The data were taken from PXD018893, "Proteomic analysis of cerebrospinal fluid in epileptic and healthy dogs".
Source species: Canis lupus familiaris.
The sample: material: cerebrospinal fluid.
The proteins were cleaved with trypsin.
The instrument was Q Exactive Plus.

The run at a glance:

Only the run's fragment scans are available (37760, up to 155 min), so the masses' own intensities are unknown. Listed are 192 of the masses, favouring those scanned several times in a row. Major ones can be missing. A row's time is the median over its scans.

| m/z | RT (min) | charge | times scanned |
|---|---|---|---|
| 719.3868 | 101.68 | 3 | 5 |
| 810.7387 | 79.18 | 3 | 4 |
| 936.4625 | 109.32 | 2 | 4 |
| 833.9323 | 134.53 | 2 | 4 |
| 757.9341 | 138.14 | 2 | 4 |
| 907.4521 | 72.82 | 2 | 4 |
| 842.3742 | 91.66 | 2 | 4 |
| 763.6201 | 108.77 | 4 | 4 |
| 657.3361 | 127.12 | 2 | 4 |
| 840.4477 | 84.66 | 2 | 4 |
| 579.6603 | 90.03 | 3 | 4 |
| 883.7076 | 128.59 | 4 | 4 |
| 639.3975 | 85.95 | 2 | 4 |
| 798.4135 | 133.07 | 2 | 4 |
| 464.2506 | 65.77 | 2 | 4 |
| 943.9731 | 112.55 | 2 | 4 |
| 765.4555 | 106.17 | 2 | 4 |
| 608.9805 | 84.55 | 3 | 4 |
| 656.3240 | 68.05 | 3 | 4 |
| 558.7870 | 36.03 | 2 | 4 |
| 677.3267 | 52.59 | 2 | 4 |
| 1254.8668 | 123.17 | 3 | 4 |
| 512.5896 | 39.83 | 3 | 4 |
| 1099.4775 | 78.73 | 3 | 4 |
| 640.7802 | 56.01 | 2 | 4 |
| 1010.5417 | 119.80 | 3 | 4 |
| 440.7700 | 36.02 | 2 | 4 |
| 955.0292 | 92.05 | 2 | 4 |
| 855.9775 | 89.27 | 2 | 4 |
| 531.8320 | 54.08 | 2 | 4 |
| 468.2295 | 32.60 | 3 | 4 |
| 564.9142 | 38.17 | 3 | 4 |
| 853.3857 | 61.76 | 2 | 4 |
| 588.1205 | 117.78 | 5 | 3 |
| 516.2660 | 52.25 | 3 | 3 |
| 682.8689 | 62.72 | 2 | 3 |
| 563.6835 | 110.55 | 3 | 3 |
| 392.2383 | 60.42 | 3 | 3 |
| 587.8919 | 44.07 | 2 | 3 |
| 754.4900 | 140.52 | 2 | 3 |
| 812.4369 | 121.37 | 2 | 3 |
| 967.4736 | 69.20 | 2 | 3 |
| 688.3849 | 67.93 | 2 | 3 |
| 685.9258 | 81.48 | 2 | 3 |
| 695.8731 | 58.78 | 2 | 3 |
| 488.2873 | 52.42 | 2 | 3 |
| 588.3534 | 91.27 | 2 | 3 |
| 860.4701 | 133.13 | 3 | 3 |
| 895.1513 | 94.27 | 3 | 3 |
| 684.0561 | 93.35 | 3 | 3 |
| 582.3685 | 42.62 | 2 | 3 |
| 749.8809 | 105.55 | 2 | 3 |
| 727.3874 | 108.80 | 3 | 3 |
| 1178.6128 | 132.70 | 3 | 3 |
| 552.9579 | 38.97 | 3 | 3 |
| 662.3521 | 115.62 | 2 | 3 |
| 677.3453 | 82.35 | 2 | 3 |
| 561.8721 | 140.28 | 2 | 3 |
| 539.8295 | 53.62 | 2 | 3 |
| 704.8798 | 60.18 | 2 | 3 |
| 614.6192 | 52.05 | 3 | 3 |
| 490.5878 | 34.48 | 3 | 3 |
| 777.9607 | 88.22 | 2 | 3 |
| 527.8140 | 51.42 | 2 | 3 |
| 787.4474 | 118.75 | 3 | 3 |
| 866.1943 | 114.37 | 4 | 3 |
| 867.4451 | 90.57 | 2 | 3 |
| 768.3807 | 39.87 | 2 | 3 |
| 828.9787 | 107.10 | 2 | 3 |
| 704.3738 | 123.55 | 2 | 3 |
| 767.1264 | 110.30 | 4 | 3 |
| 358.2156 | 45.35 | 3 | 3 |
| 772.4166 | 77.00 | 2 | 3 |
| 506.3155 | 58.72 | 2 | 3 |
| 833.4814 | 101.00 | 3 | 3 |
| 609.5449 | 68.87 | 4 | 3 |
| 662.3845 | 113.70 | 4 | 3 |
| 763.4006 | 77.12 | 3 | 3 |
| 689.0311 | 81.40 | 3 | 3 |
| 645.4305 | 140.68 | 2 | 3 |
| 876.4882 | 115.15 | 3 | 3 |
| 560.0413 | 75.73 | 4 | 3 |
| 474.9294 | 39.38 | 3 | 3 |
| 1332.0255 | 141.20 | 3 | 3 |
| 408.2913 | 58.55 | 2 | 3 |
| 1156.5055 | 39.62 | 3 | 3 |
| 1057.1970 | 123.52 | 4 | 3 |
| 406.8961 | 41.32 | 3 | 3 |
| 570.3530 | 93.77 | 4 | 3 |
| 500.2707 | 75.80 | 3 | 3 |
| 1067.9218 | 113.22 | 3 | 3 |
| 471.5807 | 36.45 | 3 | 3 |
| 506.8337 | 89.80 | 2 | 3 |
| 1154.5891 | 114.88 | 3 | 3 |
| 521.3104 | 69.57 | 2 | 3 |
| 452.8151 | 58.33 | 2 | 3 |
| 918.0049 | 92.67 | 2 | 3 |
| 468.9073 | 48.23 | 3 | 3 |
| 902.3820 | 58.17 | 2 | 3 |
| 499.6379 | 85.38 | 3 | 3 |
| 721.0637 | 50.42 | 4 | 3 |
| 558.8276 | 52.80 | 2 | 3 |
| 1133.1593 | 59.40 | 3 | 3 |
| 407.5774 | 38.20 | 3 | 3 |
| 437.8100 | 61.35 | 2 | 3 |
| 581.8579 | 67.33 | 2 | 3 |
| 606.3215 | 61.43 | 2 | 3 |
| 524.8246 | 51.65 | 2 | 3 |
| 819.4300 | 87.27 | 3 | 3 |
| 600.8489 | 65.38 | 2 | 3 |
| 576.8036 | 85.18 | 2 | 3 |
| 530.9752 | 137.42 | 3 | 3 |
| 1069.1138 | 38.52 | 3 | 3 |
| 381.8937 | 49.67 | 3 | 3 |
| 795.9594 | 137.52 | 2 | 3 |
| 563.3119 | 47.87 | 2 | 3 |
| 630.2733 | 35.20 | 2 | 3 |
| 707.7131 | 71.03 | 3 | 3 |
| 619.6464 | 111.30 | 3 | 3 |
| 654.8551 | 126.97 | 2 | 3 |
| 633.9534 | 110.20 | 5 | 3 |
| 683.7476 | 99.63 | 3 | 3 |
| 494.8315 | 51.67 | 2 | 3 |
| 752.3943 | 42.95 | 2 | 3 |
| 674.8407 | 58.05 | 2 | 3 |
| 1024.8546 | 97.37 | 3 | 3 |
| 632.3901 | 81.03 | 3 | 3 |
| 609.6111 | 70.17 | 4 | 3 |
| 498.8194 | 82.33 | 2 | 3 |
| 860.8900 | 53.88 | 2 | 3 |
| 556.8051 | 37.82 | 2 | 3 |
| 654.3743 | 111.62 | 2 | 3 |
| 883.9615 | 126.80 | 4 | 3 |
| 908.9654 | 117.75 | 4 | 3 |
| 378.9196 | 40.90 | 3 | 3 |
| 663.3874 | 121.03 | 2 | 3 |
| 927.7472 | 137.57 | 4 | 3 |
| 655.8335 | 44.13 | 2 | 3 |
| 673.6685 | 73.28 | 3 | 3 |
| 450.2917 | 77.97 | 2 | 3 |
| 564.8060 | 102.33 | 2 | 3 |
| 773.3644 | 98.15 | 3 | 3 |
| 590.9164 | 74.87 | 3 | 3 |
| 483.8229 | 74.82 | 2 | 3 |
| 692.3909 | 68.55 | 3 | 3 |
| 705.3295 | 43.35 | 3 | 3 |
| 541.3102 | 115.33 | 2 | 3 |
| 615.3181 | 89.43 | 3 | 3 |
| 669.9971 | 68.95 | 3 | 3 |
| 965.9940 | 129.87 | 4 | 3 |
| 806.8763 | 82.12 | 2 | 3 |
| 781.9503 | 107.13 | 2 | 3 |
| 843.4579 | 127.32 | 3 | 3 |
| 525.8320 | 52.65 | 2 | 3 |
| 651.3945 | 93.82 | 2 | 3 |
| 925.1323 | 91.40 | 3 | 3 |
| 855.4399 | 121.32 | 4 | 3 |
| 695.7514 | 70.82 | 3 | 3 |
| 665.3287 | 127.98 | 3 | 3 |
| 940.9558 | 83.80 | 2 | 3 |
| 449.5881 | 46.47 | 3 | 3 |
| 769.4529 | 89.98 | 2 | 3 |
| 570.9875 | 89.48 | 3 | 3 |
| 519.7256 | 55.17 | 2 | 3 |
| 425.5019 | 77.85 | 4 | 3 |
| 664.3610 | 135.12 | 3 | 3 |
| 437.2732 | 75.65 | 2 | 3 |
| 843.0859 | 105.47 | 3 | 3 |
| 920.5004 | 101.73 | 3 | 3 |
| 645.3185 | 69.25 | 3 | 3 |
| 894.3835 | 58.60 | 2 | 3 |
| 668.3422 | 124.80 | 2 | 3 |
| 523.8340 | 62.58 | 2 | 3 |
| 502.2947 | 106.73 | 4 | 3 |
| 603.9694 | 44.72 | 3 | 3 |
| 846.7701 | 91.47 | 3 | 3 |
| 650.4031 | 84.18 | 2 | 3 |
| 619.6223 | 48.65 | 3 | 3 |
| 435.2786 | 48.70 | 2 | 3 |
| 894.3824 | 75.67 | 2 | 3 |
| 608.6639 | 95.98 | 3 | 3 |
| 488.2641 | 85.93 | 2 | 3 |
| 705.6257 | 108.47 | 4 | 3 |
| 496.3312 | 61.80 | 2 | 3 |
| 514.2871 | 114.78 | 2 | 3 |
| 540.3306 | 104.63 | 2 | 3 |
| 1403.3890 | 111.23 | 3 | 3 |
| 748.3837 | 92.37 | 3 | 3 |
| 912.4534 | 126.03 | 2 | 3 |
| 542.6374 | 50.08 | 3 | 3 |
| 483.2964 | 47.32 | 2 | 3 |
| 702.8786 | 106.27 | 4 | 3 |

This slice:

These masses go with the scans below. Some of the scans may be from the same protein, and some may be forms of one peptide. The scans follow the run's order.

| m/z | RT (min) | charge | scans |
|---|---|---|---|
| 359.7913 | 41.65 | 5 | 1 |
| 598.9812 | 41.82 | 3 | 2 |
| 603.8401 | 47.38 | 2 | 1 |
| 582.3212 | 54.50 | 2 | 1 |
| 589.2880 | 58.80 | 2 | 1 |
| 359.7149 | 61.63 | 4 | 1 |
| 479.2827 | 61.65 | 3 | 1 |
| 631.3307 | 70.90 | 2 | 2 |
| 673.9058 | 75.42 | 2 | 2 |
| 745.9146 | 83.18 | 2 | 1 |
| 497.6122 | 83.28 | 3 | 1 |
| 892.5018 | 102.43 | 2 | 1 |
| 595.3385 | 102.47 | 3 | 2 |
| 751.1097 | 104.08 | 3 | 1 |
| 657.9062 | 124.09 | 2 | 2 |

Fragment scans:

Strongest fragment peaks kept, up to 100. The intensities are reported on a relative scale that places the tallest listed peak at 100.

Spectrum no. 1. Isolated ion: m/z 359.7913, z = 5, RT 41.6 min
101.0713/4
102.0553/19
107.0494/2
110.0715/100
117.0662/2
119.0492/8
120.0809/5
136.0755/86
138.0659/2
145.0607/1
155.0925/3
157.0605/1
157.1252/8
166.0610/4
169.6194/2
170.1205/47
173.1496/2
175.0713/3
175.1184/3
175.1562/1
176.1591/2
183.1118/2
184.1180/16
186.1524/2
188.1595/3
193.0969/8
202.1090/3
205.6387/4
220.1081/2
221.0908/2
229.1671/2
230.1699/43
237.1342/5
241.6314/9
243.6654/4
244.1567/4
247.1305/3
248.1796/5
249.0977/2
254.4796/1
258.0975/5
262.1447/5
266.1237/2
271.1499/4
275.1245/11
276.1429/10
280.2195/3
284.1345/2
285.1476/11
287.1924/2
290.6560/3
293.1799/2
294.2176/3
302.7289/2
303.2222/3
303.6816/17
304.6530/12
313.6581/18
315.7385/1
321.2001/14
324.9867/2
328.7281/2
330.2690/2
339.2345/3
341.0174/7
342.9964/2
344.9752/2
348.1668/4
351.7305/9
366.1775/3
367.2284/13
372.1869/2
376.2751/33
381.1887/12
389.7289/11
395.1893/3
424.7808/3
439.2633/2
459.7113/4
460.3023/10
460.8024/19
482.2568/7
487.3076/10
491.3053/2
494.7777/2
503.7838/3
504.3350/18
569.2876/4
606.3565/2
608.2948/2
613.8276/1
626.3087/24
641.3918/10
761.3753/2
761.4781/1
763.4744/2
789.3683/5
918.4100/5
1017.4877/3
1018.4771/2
Annotated peaks:
- y1 +K[+229.1629], 376.2751
- y2 +Q, 504.3350
- y3 +H, 641.3918
- y3++, 321.2001
- y4++ +H, 389.7289
- y5++ +V, 439.2633
- y5+++, 293.1799
- y6++ +E, 503.7838
- y8++ +GY, 613.8276
- b1 +[+229.1629]-H, 367.2284
- b1++, 184.1180
- b2 +D, 482.2568
- b2++, 241.6314
- b3 +S, 569.2876
- b3++, 285.1476
- b4 +G, 626.3087
- b4++, 313.6581
- b5 +Y, 789.3683
- b5++, 395.1893
- b6 +E, 918.4100
- b6++, 459.7113
- b7 +V, 1017.4877
- y2-NH3, 487.3076
- y2-NH3++, 244.1567
- y6-H2O++, 494.7777
- b3-H2O++, 276.1429
- b4-H2O, 608.2948
- b4-H2O++, 304.6530
- a1, 339.2345
- a5, 761.3753
- internal-SG-CO, 117.0662
- internal-SG, 145.0607
- internal-GY-CO, 193.0969
- internal-GY, 221.0908
- internal-VH, 237.1342
- internal-HH-CO, 247.1305
- internal-HQ, 266.1237
- internal-HH, 275.1245
- internal-EVH-H2O, 348.1668
- internal-EVH, 366.1775
- immonium Q, 101.0713
- immonium E, 102.0553
- immonium H, 110.0715
- immonium Y, 136.0755
- whole tag, 230.1699
First choice: [+229.1629]-HDSGYEVHHQK[+229.1629]
ID confidence: confident

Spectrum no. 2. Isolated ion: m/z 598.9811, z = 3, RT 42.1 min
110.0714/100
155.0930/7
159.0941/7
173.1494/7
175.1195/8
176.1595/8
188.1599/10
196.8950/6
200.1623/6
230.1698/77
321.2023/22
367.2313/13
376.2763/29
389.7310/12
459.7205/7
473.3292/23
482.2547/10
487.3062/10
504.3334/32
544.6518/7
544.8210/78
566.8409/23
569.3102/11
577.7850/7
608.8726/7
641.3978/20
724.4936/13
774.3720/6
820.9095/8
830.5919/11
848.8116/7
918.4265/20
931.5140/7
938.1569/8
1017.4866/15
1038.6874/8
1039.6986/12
Same neutral mass as scan 1, in a different charge state and at about the same time. Recurring here: that scan's b6, b6++, b7, y1, y2, y3, y3++ and y4++.
Annotated peaks:
- y1 +K[+229.1629], 376.2763
- y2 +Q, 504.3334
- y3 +H, 641.3978
- y3++, 321.2023
- y4++ +H, 389.7310
- b1 +[+229.1629]-H, 367.2313
- b2 +D, 482.2547
- b6, 918.4265
- b6++, 459.7205
- b7 +V, 1017.4866
- b8++ +H, 577.7850
- y2-NH3, 487.3062
- immonium H, 110.0714
- whole tag, 230.1698
First choice: [+229.1629]-HDSGYEVHHQK[+229.1629]
ID confidence: confident

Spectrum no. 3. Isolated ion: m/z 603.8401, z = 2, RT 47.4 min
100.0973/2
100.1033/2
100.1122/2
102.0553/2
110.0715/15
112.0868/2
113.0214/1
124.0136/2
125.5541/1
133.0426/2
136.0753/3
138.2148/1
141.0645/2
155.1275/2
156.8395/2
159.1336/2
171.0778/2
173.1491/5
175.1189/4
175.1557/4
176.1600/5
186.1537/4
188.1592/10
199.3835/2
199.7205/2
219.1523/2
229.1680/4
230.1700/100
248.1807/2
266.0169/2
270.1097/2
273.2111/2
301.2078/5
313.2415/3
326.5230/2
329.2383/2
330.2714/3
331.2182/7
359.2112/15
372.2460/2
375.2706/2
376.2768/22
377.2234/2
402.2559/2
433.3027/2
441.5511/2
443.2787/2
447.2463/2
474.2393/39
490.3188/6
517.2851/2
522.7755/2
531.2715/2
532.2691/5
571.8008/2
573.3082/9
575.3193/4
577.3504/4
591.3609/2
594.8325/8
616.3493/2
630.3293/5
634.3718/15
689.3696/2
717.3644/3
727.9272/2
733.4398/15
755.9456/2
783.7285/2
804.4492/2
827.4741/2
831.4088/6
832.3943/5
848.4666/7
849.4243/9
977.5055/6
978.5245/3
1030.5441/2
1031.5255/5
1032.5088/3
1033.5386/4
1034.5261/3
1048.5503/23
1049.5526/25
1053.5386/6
Annotated peaks:
- y1 +K[+229.1629], 376.2768
- y2 +N, 490.3188
- y3 +S, 577.3504
- y4 +G, 634.3718
- y5 +V, 733.4398
- y6 +D, 848.4666
- b1 +[+229.1629]-E, 359.2112
- b2 +D, 474.2393
- b3 +V, 573.3082
- b4 +G, 630.3293
- b5 +S, 717.3644
- b6 +N, 831.4088
- a1, 331.2182
- a5, 689.3696
- prec-H2O++, 594.8325
- immonium E, 102.0553
- whole tag, 230.1700
First choice: [+229.1629]-EDVGSNK[+229.1629]
ID confidence: confident

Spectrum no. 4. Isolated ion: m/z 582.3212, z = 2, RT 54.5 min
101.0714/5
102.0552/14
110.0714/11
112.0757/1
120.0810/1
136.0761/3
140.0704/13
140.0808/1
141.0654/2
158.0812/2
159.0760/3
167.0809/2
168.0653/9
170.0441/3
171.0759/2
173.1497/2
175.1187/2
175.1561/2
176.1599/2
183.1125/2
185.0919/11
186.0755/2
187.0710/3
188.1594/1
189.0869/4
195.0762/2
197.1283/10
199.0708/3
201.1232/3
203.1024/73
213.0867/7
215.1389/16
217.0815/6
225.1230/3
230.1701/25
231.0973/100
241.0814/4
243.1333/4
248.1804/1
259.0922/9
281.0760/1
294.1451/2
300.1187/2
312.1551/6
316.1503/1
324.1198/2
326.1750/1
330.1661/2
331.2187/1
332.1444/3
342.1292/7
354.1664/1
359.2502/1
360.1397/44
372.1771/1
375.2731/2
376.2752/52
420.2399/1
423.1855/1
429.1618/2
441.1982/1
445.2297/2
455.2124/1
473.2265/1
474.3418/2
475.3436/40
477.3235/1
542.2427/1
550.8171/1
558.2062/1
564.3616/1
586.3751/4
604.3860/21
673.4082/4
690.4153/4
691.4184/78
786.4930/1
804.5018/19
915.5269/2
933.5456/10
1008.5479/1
Annotated peaks:
- y1 +K[+229.1629], 376.2752
- y2 +V, 475.3436
- y3 +E, 604.3860
- y4 +S, 691.4184
- y5 +I, 804.5018
- y6 +E, 933.5456
- b2 +TE, 231.0973
- b3 +E, 360.1397
- b4 +I, 473.2265
- y1-NH3, 359.2502
- y3-H2O, 586.3751
- y4-H2O, 673.4082
- y5-H2O, 786.4930
- y6-H2O, 915.5269
- b2-H2O, 213.0867
- b3-H2O, 342.1292
- b4-H2O, 455.2124
- b5-H2O, 542.2427
- a2, 203.1024
- a3, 332.1444
- a4, 445.2297
- internal-IS-H2O, 183.1125
- internal-SE-CO, 189.0869
- internal-SE-H2O, 199.0708
- internal-IS, 201.1232
- internal-EI-CO, 215.1389
- internal-SE, 217.0815
- internal-EI-H2O, 225.1230
- internal-EE-H2O, 241.0814
- internal-EI, 243.1333
- internal-EE, 259.0922
- internal-EIS-H2O, 312.1551
- internal-SEV, 316.1503
- internal-EIS, 330.1661
- internal-EEI-H2O, 354.1664
- internal-EEI, 372.1771
- immonium E, 102.0552
- whole tag, 230.1701
First choice: TEEISEVK[+229.1629]
ID confidence: confident

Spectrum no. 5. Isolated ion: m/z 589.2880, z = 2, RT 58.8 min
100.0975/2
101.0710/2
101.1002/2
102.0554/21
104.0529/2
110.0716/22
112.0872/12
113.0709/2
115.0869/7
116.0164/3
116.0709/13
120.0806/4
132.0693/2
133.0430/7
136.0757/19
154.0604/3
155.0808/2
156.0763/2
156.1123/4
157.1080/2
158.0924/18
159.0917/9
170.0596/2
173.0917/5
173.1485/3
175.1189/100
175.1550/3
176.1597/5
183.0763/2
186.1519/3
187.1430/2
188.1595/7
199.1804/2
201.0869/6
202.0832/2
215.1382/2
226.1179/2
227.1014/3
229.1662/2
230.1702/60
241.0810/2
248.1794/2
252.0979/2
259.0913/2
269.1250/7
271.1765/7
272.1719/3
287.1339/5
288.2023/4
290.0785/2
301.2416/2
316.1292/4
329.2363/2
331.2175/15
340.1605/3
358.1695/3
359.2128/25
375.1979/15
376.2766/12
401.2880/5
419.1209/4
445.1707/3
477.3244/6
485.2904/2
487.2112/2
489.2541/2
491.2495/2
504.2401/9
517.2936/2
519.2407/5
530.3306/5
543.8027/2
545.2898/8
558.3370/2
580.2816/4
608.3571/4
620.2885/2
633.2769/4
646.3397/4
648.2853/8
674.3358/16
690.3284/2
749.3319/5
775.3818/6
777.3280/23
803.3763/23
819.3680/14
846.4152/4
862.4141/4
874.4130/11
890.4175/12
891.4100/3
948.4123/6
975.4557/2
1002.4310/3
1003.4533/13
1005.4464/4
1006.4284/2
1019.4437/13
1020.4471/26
Annotated peaks:
- y1 +R, 175.1189
- y3 +AE, 375.1979
- y4 +E, 504.2401
- y5 +E, 633.2769
- y6 +W, 819.3680
- b1 +[+229.1629]-E, 359.2128
- b2 +W, 545.2898
- b3 +E, 674.3358
- b4 +E, 803.3763
- b5 +A, 874.4130
- b6 +E, 1003.4533
- y1-H2O, 157.1080
- y1-NH3, 158.0924
- y2-NH3, 287.1339
- y3-NH3, 358.1695
- y4-NH3, 487.2112
- a1, 331.2175
- a2, 517.2936
- a3, 646.3397
- a4, 775.3818
- a5, 846.4152
- a6, 975.4557
- prec-H2O++, 580.2816
- internal-WEE, 445.1707
- immonium E, 102.0554
- immonium R-NH3, 112.0872
- immonium W, 159.0917
- whole tag, 230.1702
First choice: [+229.1629]-EWEEAER
ID confidence: confident
Likely interfering peptide: [+229.1629]-EC[+57.0215]EEIIR [z=2] - y2 288.2023, y3 401.2880, b2 519.2407, y4 530.3306, b3 648.2853, b4 777.3280, b5 890.4175

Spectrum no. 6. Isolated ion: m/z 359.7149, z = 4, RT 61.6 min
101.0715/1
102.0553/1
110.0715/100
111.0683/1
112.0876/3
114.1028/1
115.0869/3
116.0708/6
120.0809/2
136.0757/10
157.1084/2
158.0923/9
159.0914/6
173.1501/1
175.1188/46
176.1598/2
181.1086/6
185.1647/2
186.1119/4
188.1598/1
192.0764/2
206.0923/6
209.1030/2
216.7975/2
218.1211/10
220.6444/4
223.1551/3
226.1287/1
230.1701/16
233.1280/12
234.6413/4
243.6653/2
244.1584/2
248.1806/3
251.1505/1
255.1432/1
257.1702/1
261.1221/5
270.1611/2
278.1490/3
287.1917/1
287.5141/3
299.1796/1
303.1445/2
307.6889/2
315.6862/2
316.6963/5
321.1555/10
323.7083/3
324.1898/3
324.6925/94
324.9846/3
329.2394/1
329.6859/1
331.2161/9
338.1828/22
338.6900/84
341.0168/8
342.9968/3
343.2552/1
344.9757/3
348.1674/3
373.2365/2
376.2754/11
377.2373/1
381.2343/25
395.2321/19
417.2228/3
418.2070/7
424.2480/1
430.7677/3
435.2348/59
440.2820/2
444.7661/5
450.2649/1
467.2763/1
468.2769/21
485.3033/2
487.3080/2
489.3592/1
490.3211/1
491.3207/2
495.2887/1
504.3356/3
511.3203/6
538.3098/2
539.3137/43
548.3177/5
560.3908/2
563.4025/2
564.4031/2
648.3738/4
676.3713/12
Annotated peaks:
- y1 +R, 175.1188
- y2 +Y, 338.1828
- y3 +P, 435.2348
- y3++, 218.1211
- y4 +I, 548.3177
- b1 +[+229.1629]-T, 331.2161
- b2 +H, 468.2769
- b2++, 234.6413
- b3 +A, 539.3137
- b3++, 270.1611
- b4 +H, 676.3713
- b4++, 338.6900
- b4+++, 226.1287
- b5++ +I, 395.2321
- b6++ +V, 444.7661
- y1-H2O, 157.1084
- y1-NH3, 158.0923
- y2-NH3, 321.1555
- y3-H2O, 417.2228
- y3-NH3, 418.2070
- y5-NH3++, 315.6862
- b2-H2O, 450.2649
- b4-H2O++, 329.6859
- a2, 440.2820
- a3, 511.3203
- a4, 648.3738
- internal-HA-CO, 181.1086
- internal-HA, 209.1030
- internal-HI-CO, 223.1551
- internal-PY-CO, 233.1280
- internal-HI, 251.1505
- internal-PY, 261.1221
- immonium H, 110.0715
- immonium R-NH3, 112.0876
- immonium Y, 136.0757
- whole tag, 230.1701
First choice: [+229.1629]-THAHIVIPYR
ID confidence: confident

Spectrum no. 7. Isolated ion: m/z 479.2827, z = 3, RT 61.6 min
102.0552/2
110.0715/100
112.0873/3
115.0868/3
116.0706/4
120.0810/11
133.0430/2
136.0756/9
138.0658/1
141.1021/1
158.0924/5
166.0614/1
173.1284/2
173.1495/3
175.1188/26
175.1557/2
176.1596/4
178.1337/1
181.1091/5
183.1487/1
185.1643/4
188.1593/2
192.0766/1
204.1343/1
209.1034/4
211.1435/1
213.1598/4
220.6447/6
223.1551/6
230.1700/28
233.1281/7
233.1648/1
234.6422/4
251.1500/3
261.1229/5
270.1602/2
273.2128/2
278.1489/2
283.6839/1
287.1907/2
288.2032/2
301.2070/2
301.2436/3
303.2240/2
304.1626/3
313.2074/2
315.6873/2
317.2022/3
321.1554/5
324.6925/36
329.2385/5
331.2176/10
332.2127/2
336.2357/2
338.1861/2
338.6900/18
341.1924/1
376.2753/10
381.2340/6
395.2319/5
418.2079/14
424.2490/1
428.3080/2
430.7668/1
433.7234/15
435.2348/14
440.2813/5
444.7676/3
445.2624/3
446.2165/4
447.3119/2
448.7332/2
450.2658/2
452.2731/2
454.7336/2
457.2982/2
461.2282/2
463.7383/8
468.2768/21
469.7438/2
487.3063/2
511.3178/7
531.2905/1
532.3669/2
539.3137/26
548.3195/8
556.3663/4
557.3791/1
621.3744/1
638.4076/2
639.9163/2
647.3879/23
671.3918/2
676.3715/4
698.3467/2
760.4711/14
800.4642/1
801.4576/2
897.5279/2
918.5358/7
Same neutral mass as scan 6, in a different charge state and at about the same time. Recurring here: that scan's b4, b4++, b5++, b6++, y1, y2, y3 and y4.
Annotated peaks:
- y1 +R, 175.1188
- y2 +Y, 338.1861
- y3 +P, 435.2348
- y4 +I, 548.3195
- y5 +V, 647.3879
- y6 +I, 760.4711
- y7 +H, 897.5279
- b1 +[+229.1629]-T, 331.2176
- b2 +H, 468.2768
- b2++, 234.6422
- b3 +A, 539.3137
- b3++, 270.1602
- b4 +H, 676.3715
- b4++, 338.6900
- b5++ +I, 395.2319
- b6++ +V, 444.7676
- y1-NH3, 158.0924
- y2-NH3, 321.1554
- y3-NH3, 418.2079
- y4-NH3, 531.2905
- y5-NH3++, 315.6873
- b2-H2O, 450.2658
- a1, 303.2240
- a2, 440.2813
- a3, 511.3178
- internal-HA-CO, 181.1091
- internal-IP-CO, 183.1487
- internal-IV-CO, 185.1643
- internal-HA, 209.1034
- internal-IP, 211.1435
- internal-IV, 213.1598
- internal-HI-CO, 223.1551
- internal-PY-CO, 233.1281
- internal-HI, 251.1500
- internal-PY, 261.1229
- immonium H, 110.0715
- immonium R-NH3, 112.0873
- immonium Y, 136.0756
- whole tag, 230.1700
First choice: [+229.1629]-THAHIVIPYR
ID confidence: confident

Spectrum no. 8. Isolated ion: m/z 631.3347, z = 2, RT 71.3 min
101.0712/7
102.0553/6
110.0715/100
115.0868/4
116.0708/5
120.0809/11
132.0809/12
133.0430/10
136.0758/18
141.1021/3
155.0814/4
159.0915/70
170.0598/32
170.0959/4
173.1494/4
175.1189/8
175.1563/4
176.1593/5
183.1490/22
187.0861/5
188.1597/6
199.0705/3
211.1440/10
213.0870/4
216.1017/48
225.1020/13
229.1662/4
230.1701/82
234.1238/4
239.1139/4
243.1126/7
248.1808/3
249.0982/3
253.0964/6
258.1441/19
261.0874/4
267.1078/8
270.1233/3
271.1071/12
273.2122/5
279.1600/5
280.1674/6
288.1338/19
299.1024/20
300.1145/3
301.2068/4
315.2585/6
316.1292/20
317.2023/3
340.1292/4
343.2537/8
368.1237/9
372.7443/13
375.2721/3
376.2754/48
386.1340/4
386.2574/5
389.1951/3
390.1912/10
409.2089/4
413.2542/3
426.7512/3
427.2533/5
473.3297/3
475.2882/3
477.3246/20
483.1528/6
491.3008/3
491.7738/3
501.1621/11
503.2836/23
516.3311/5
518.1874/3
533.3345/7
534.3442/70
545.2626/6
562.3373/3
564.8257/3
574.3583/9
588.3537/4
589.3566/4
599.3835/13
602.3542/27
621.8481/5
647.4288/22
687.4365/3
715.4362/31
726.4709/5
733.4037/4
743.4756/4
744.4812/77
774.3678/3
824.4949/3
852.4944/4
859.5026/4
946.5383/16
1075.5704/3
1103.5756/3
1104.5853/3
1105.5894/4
Annotated peaks:
- y1 +K[+229.1629], 376.2754
- y2 +T, 477.3246
- y3 +G, 534.3442
- y4 +L, 647.4288
- y5 +P, 744.4812
- y5++, 372.7443
- y6 +D, 859.5026
- y7 +S, 946.5383
- b2 +WE, 316.1292
- b4 +SD, 518.1874
- y3-H2O, 516.3311
- y5-H2O, 726.4709
- a2, 288.1338
- immonium E, 102.0553
- immonium W, 159.0915
- whole tag, 230.1701
First choice: WESDPLGTK[+229.1629]
ID confidence: confident

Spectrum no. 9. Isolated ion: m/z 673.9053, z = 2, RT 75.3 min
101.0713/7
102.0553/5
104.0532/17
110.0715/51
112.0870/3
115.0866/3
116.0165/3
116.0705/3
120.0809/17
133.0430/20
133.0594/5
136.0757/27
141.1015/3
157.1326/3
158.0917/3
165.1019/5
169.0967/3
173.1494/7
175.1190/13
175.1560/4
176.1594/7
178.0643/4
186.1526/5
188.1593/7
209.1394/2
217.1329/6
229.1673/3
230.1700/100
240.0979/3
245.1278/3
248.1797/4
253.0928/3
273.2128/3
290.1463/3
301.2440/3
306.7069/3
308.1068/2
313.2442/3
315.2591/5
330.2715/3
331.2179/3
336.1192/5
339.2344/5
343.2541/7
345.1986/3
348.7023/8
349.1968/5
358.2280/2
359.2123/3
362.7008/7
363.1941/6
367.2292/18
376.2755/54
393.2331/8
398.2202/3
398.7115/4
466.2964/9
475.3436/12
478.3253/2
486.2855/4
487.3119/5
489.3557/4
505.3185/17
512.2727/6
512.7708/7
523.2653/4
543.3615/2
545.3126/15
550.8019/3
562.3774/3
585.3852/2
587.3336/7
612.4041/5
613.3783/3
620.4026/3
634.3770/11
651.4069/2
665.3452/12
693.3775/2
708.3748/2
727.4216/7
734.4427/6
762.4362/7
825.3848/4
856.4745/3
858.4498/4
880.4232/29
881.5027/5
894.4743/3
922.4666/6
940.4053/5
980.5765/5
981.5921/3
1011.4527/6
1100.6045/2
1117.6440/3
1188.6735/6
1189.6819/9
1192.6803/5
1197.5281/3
Annotated peaks:
- y1 +K[+229.1629], 376.2755
- y2 +L, 489.3557
- y3 +M, 620.4026
- y4 +N, 734.4427
- y5 +F, 881.5027
- y6 +V, 980.5765
- b1 +[+229.1629]-H, 367.2292
- b2 +V, 466.2964
- b5 +FNM, 858.4498
- y4-NH3++, 359.2123
- a1, 339.2344
- immonium M, 104.0532
- immonium H, 110.0715
- immonium F, 120.0809
- whole tag, 230.1700
First choice: [+229.1629]-HVFNMLK[+229.1629]
ID confidence: confident

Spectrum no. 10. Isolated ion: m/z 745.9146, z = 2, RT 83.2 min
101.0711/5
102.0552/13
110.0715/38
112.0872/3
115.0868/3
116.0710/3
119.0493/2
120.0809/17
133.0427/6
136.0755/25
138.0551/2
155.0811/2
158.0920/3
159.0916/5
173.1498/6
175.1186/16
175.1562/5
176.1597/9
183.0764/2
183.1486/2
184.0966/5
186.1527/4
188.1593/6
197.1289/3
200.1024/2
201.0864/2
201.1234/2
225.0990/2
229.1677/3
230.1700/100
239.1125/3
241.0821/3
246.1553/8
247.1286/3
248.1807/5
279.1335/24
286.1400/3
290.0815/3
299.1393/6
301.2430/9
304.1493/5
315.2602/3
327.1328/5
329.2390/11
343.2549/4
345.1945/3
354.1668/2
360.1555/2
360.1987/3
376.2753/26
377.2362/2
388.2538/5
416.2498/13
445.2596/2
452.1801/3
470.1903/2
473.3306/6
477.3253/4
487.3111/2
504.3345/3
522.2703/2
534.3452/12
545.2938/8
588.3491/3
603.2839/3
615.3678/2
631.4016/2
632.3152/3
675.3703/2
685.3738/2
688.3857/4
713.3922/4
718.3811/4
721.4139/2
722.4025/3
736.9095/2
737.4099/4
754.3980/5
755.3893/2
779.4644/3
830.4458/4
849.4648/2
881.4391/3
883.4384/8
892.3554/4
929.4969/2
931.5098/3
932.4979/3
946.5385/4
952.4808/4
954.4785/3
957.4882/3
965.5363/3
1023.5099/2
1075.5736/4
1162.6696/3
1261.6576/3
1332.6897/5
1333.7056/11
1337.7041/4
Against scan 8, the neutral mass is about 229.16 Da heavier. The peaks in common include that scan's y1, y2, y3 and y7. Shifted by that mass: scan 8's b2 to 545.2938.
Annotated peaks:
- y1 +K[+229.1629], 376.2753
- y2 +T, 477.3253
- y3 +G, 534.3452
- y7, 946.5385
- y8 +E, 1075.5736
- b1 +[+229.1629]-W, 416.2498
- b2 +E, 545.2938
- b3 +S, 632.3152
- b6 +DPL, 957.4882
- a1, 388.2538
- a6, 929.4969
- prec-H2O++, 736.9095
- prec-NH3++, 737.4099
- immonium E, 102.0552
- immonium W, 159.0916
- whole tag, 230.1700
First choice: [+229.1629]-WESDPLGTK[+229.1629]
ID confidence: confident
Likely interfering peptide: [+229.1629]-FTFEEAEEEC[+57.0215]ENQDAR [z=3] - y1 175.1186, y2 246.1553, y5 603.2839, b4 754.3980, b5 883.4384, y7 892.3554, b6 954.4785

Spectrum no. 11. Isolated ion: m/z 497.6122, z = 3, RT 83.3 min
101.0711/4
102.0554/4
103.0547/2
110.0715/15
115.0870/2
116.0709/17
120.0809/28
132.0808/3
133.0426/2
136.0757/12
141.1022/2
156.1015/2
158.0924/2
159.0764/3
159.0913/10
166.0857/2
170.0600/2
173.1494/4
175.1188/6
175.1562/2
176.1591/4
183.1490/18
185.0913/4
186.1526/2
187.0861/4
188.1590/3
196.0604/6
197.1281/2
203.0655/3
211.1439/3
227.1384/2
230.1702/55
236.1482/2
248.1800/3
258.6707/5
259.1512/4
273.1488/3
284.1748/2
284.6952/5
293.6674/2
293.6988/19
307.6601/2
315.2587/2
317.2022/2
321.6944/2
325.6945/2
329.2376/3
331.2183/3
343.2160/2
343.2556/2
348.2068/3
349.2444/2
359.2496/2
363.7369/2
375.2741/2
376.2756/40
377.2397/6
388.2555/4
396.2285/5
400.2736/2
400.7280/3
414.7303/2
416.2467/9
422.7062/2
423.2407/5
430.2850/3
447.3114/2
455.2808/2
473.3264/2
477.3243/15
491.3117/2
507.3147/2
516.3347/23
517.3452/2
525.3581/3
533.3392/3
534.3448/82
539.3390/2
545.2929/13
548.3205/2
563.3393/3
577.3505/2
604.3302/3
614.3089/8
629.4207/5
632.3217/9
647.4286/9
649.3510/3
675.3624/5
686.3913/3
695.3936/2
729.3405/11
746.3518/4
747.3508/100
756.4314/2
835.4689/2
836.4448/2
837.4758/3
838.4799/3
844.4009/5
The same neutral mass as scan 10, at another charge and at about the same time. Recurring here: scan 10's b1, b2, b3, y1, y2 and y3.
Annotated peaks:
- y1 +K[+229.1629], 376.2756
- y2 +T, 477.3243
- y3 +G, 534.3448
- y4 +L, 647.4286
- b1 +[+229.1629]-W, 416.2467
- b2 +E, 545.2929
- b3 +S, 632.3217
- b4 +D, 747.3508
- b5 +P, 844.4009
- y1-NH3, 359.2496
- y3-H2O, 516.3347
- y3-H2O++, 258.6707
- y4-H2O, 629.4207
- y5-H2O++, 363.7369
- b3-H2O, 614.3089
- b4-H2O, 729.3405
- a1, 388.2555
- a3, 604.3302
- internal-GT, 159.0764
- internal-PL-CO, 183.1490
- internal-SD, 203.0655
- internal-PL, 211.1439
- immonium E, 102.0554
- immonium W, 159.0913
- whole tag, 230.1702
First choice: [+229.1629]-WESDPLGTK[+229.1629]
ID confidence: confident

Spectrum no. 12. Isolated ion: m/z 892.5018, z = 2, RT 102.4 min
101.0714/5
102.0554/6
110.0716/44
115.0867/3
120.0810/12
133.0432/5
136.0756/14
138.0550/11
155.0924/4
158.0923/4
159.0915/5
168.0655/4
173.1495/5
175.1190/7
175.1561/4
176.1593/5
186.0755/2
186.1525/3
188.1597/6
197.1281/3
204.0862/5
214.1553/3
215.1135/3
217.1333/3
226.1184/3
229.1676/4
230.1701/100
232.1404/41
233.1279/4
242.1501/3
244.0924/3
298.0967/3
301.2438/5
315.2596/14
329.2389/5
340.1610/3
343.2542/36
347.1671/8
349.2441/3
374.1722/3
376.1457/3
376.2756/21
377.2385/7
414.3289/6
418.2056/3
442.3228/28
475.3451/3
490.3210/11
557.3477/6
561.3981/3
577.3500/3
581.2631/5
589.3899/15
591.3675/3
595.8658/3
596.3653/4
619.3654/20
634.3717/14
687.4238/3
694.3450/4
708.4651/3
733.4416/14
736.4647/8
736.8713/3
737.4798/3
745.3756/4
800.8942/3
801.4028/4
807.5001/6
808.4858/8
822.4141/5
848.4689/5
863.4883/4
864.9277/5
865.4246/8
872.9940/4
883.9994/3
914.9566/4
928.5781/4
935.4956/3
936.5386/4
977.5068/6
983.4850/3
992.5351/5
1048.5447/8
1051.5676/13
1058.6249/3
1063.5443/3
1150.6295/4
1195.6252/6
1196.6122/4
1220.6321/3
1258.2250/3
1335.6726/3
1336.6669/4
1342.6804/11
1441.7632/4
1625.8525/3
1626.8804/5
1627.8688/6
Relative to scan 3, this peptide measures about 577.32 Da heavier. Shared peaks include scan 3's y1, y2, y3, y4, y5 and y6. Moved by the same mass: that scan's b1 to 936.5386 (b6 here), b2 to 1051.5676 (b7 here), b3 to 1150.6295 (b8 here).
Annotated peaks:
- y1 +K[+229.1629], 376.2756
- y2 +N, 490.3210
- y3 +S, 577.3500
- y4 +G, 634.3717
- y5 +V, 733.4416
- y6 +D, 848.4689
- y7 +E, 977.5068
- y8 +A, 1048.5447
- y9 +F, 1195.6252
- y10 +F, 1342.6804
- y11 +V, 1441.7632
- b1 +[+229.1629]-L, 343.2542
- b2 +V, 442.3228
- b3 +F, 589.3899
- b4 +F, 736.4647
- b5 +A, 807.5001
- b6 +E, 936.5386
- b7 +D, 1051.5676
- b8 +V, 1150.6295
- a1, 315.2596
- a2, 414.3289
- a3, 561.3981
- a4, 708.4651
- prec-NH3++, 883.9994
- immonium E, 102.0554
- immonium F, 120.0810
- whole tag, 230.1701
First choice: [+229.1629]-LVFFAEDVGSNK[+229.1629]
ID confidence: confident

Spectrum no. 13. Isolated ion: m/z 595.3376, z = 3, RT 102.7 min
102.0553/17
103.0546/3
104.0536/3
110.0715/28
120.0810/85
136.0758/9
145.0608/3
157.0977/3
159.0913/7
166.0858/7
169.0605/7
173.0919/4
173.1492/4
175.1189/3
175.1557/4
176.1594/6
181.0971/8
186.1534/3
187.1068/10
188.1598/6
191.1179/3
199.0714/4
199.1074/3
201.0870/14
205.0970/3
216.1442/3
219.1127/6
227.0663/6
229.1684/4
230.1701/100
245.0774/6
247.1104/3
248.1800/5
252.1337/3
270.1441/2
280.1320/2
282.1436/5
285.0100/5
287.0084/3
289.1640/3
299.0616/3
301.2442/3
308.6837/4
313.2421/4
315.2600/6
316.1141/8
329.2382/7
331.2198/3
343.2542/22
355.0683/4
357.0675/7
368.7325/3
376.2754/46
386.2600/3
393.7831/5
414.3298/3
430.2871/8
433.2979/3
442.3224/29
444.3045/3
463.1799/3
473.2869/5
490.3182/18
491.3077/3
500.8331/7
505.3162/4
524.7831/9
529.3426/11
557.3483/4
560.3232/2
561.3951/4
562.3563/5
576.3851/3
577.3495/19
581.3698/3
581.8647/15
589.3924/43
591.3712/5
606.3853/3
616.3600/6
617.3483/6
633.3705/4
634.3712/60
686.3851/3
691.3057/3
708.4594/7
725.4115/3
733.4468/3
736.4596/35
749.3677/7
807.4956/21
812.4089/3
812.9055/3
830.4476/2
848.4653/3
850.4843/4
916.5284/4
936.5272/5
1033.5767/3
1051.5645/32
Same neutral mass as scan 12, in a different charge state and at about the same time. Shared peaks include scan 12's b5, b7, y1, y2, y3, y4, y5 and y6.
Annotated peaks:
- y1 +K[+229.1629], 376.2754
- y2 +N, 490.3182
- y3 +S, 577.3495
- y4 +G, 634.3712
- y5 +V, 733.4468
- y6 +D, 848.4653
- b1 +[+229.1629]-L, 343.2542
- b2 +V, 442.3224
- b3 +F, 589.3924
- b4 +F, 736.4596
- b5 +A, 807.4956
- b7 +ED, 1051.5645
- y2-NH3, 473.2869
- y3-NH3, 560.3232
- y4-H2O, 616.3600
- y4-NH3, 617.3483
- y4-H2O++, 308.6837
- a1, 315.2600
- a2, 414.3298
- a3, 561.3951
- a4, 708.4594
- internal-GS, 145.0608
- internal-VG, 157.0977
- internal-AE-CO, 173.0919
- internal-FA-CO, 191.1179
- internal-AE, 201.0870
- internal-FA, 219.1127
- internal-ED-H2O, 227.0663
- internal-ED, 245.0774
- internal-AED, 316.1141
- internal-FAED, 463.1799
- immonium E, 102.0553
- immonium F, 120.0810
- whole tag, 230.1701
First choice: [+229.1629]-LVFFAEDVGSNK[+229.1629]
ID confidence: confident

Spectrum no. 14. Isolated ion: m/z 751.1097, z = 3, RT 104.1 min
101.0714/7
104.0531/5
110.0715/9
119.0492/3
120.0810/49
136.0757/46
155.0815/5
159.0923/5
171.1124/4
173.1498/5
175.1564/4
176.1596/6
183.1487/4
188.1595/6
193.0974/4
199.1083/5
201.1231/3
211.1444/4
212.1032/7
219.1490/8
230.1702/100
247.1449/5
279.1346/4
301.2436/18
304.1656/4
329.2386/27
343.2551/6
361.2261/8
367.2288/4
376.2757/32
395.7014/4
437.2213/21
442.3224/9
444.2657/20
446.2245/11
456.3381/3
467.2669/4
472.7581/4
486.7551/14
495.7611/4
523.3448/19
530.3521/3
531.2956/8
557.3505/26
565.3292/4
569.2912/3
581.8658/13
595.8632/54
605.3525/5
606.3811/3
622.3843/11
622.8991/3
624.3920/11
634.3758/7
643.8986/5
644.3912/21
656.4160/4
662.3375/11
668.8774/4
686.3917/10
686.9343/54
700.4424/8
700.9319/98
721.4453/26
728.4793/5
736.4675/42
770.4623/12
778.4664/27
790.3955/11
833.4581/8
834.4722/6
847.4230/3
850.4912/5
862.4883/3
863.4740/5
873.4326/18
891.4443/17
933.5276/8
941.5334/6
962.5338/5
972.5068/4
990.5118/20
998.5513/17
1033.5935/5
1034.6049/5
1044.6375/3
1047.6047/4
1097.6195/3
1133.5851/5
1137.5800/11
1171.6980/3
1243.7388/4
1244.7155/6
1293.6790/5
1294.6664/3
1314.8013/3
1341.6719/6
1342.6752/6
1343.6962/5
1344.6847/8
Annotated peaks:
- y5, 622.3843
- y6 +V, 721.4453
- y6++, 361.2261
- b1 +[+229.1629]-L, 343.2551
- b4 +ALE, 656.4160
- b5 +N, 770.4623
- b6 +Y, 933.5276
- y5-NH3, 605.3525
- immonium Q, 101.0714
- immonium Y, 136.0757
- whole tag, 230.1702
First choice: [+229.1629]-LALENYITALQAVPPRPR
ID confidence: probable

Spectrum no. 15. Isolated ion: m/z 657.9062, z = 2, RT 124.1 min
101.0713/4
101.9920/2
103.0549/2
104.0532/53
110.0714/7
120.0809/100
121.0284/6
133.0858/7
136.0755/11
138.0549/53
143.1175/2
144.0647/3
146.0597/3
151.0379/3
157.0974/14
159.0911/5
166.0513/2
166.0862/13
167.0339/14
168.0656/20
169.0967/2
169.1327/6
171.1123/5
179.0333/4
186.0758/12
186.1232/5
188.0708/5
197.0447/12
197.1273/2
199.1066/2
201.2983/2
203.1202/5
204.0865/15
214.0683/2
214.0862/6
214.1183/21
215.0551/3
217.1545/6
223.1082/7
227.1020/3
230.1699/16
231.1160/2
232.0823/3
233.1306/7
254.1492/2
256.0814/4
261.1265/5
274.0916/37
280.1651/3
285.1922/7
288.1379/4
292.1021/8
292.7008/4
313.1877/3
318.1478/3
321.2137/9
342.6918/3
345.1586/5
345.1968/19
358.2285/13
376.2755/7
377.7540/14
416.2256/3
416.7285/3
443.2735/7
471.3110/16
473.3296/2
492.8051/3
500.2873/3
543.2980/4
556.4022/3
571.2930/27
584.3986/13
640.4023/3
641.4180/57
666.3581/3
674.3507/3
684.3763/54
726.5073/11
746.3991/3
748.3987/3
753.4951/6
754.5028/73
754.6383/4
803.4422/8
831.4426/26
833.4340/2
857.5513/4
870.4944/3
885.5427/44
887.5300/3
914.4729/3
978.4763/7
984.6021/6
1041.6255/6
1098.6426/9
Annotated peaks:
- y2 +VV, 217.1545
- b2 +[+229.1629]-GA, 358.2285
- b3 +I, 471.3110
- b4 +I, 584.3986
- b5 +G, 641.4180
- b6 +L, 754.5028
- b7 +M, 885.5427
- b8 +V, 984.6021
- b9 +G, 1041.6255
- b10 +G, 1098.6426
- y4-H2O, 313.1877
- a4, 556.4022
- a6, 726.5073
- a7, 857.5513
- internal-VGG, 214.1183
- internal-MVG, 288.1379
- internal-MVGG, 345.1586
- immonium M, 104.0532
- whole tag, 230.1699
First choice: [+229.1629]-GAIIGLMVGGVV
ID confidence: confident

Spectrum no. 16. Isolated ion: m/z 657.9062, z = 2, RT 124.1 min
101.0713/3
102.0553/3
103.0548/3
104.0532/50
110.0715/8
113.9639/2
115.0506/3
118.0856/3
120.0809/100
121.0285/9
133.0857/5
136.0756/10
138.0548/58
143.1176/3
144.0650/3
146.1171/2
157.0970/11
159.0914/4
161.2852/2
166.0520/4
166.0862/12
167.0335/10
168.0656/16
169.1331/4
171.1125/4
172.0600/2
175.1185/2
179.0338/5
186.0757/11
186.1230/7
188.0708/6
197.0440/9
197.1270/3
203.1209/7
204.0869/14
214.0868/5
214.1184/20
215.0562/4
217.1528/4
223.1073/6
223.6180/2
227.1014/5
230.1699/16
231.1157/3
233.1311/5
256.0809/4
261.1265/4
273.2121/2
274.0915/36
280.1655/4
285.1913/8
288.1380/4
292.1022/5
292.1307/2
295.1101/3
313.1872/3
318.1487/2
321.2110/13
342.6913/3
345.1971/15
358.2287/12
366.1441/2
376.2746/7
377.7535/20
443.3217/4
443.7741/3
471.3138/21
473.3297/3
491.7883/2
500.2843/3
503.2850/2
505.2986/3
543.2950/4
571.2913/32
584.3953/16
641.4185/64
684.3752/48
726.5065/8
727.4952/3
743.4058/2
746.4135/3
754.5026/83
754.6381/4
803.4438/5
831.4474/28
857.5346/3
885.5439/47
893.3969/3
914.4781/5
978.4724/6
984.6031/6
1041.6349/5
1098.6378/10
The same precursor as scan 15 and at about the same time. Shared peaks include scan 15's b4, b5, b6, b7, b8, b9, b10 and y2.
Annotated peaks:
- y1 +V, 118.0856
- y2 +V, 217.1528
- b2 +[+229.1629]-GA, 358.2287
- b3 +I, 471.3138
- b4 +I, 584.3953
- b5 +G, 641.4185
- b6 +L, 754.5026
- b7 +M, 885.5439
- b8 +V, 984.6031
- b9 +G, 1041.6349
- b10 +G, 1098.6378
- y4-H2O, 313.1872
- a3, 443.3217
- a6, 726.5065
- internal-VGG, 214.1184
- internal-MVG, 288.1380
- immonium M, 104.0532
- whole tag, 230.1699
First choice: [+229.1629]-GAIIGLMVGGVV
ID confidence: confident

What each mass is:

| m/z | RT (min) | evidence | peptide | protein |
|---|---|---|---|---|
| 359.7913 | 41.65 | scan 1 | [+229.1629]-HDSGYEVHHQK[+229.1629] | Amyloid-beta A4 protein (Q56JK6) |
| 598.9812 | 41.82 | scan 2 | [+229.1629]-HDSGYEVHHQK[+229.1629] | Amyloid-beta A4 protein (Q56JK6) |
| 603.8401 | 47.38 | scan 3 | [+229.1629]-EDVGSNK[+229.1629] | Amyloid-beta A4 protein (Q56JK6) |
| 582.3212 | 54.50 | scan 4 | TEEISEVK[+229.1629] | Amyloid-beta A4 protein (Q56JK6) |
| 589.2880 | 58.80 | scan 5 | [+229.1629]-EWEEAER | Amyloid-beta A4 protein (Q56JK6) |
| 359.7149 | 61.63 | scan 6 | [+229.1629]-THAHIVIPYR | Amyloid-beta A4 protein (Q56JK6) |
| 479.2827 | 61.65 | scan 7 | [+229.1629]-THAHIVIPYR | Amyloid-beta A4 protein (Q56JK6) |
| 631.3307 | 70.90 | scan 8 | WESDPLGTK[+229.1629] | Amyloid-beta A4 protein (Q56JK6) |
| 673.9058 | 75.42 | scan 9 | [+229.1629]-HVFNMLK[+229.1629] | Amyloid-beta A4 protein (Q56JK6) |
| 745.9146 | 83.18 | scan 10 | [+229.1629]-WESDPLGTK[+229.1629] | Amyloid-beta A4 protein (Q56JK6) |
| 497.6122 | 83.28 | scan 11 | [+229.1629]-WESDPLGTK[+229.1629] | Amyloid-beta A4 protein (Q56JK6) |
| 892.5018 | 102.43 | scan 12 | [+229.1629]-LVFFAEDVGSNK[+229.1629] | Amyloid-beta A4 protein (Q56JK6) |
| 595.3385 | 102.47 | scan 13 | [+229.1629]-LVFFAEDVGSNK[+229.1629] | Amyloid-beta A4 protein (Q56JK6) |
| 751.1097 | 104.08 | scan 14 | [+229.1629]-LALENYITALQAVPPRPR | Amyloid-beta A4 protein (Q56JK6) |
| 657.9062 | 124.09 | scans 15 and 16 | [+229.1629]-GAIIGLMVGGVV | Amyloid-beta A4 protein (Q56JK6) |

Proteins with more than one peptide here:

- Scans 1, 2, 3, 4, 5, 6, 7, 8, 9, 10, 11, 12, 13, 14, 15 and 16: 10 peptides of Amyloid-beta A4 protein (Q56JK6). These scans cover residues 52-60, 107-116, 412-418, 471-495, 663-670 and 677-711 of its 770 residues.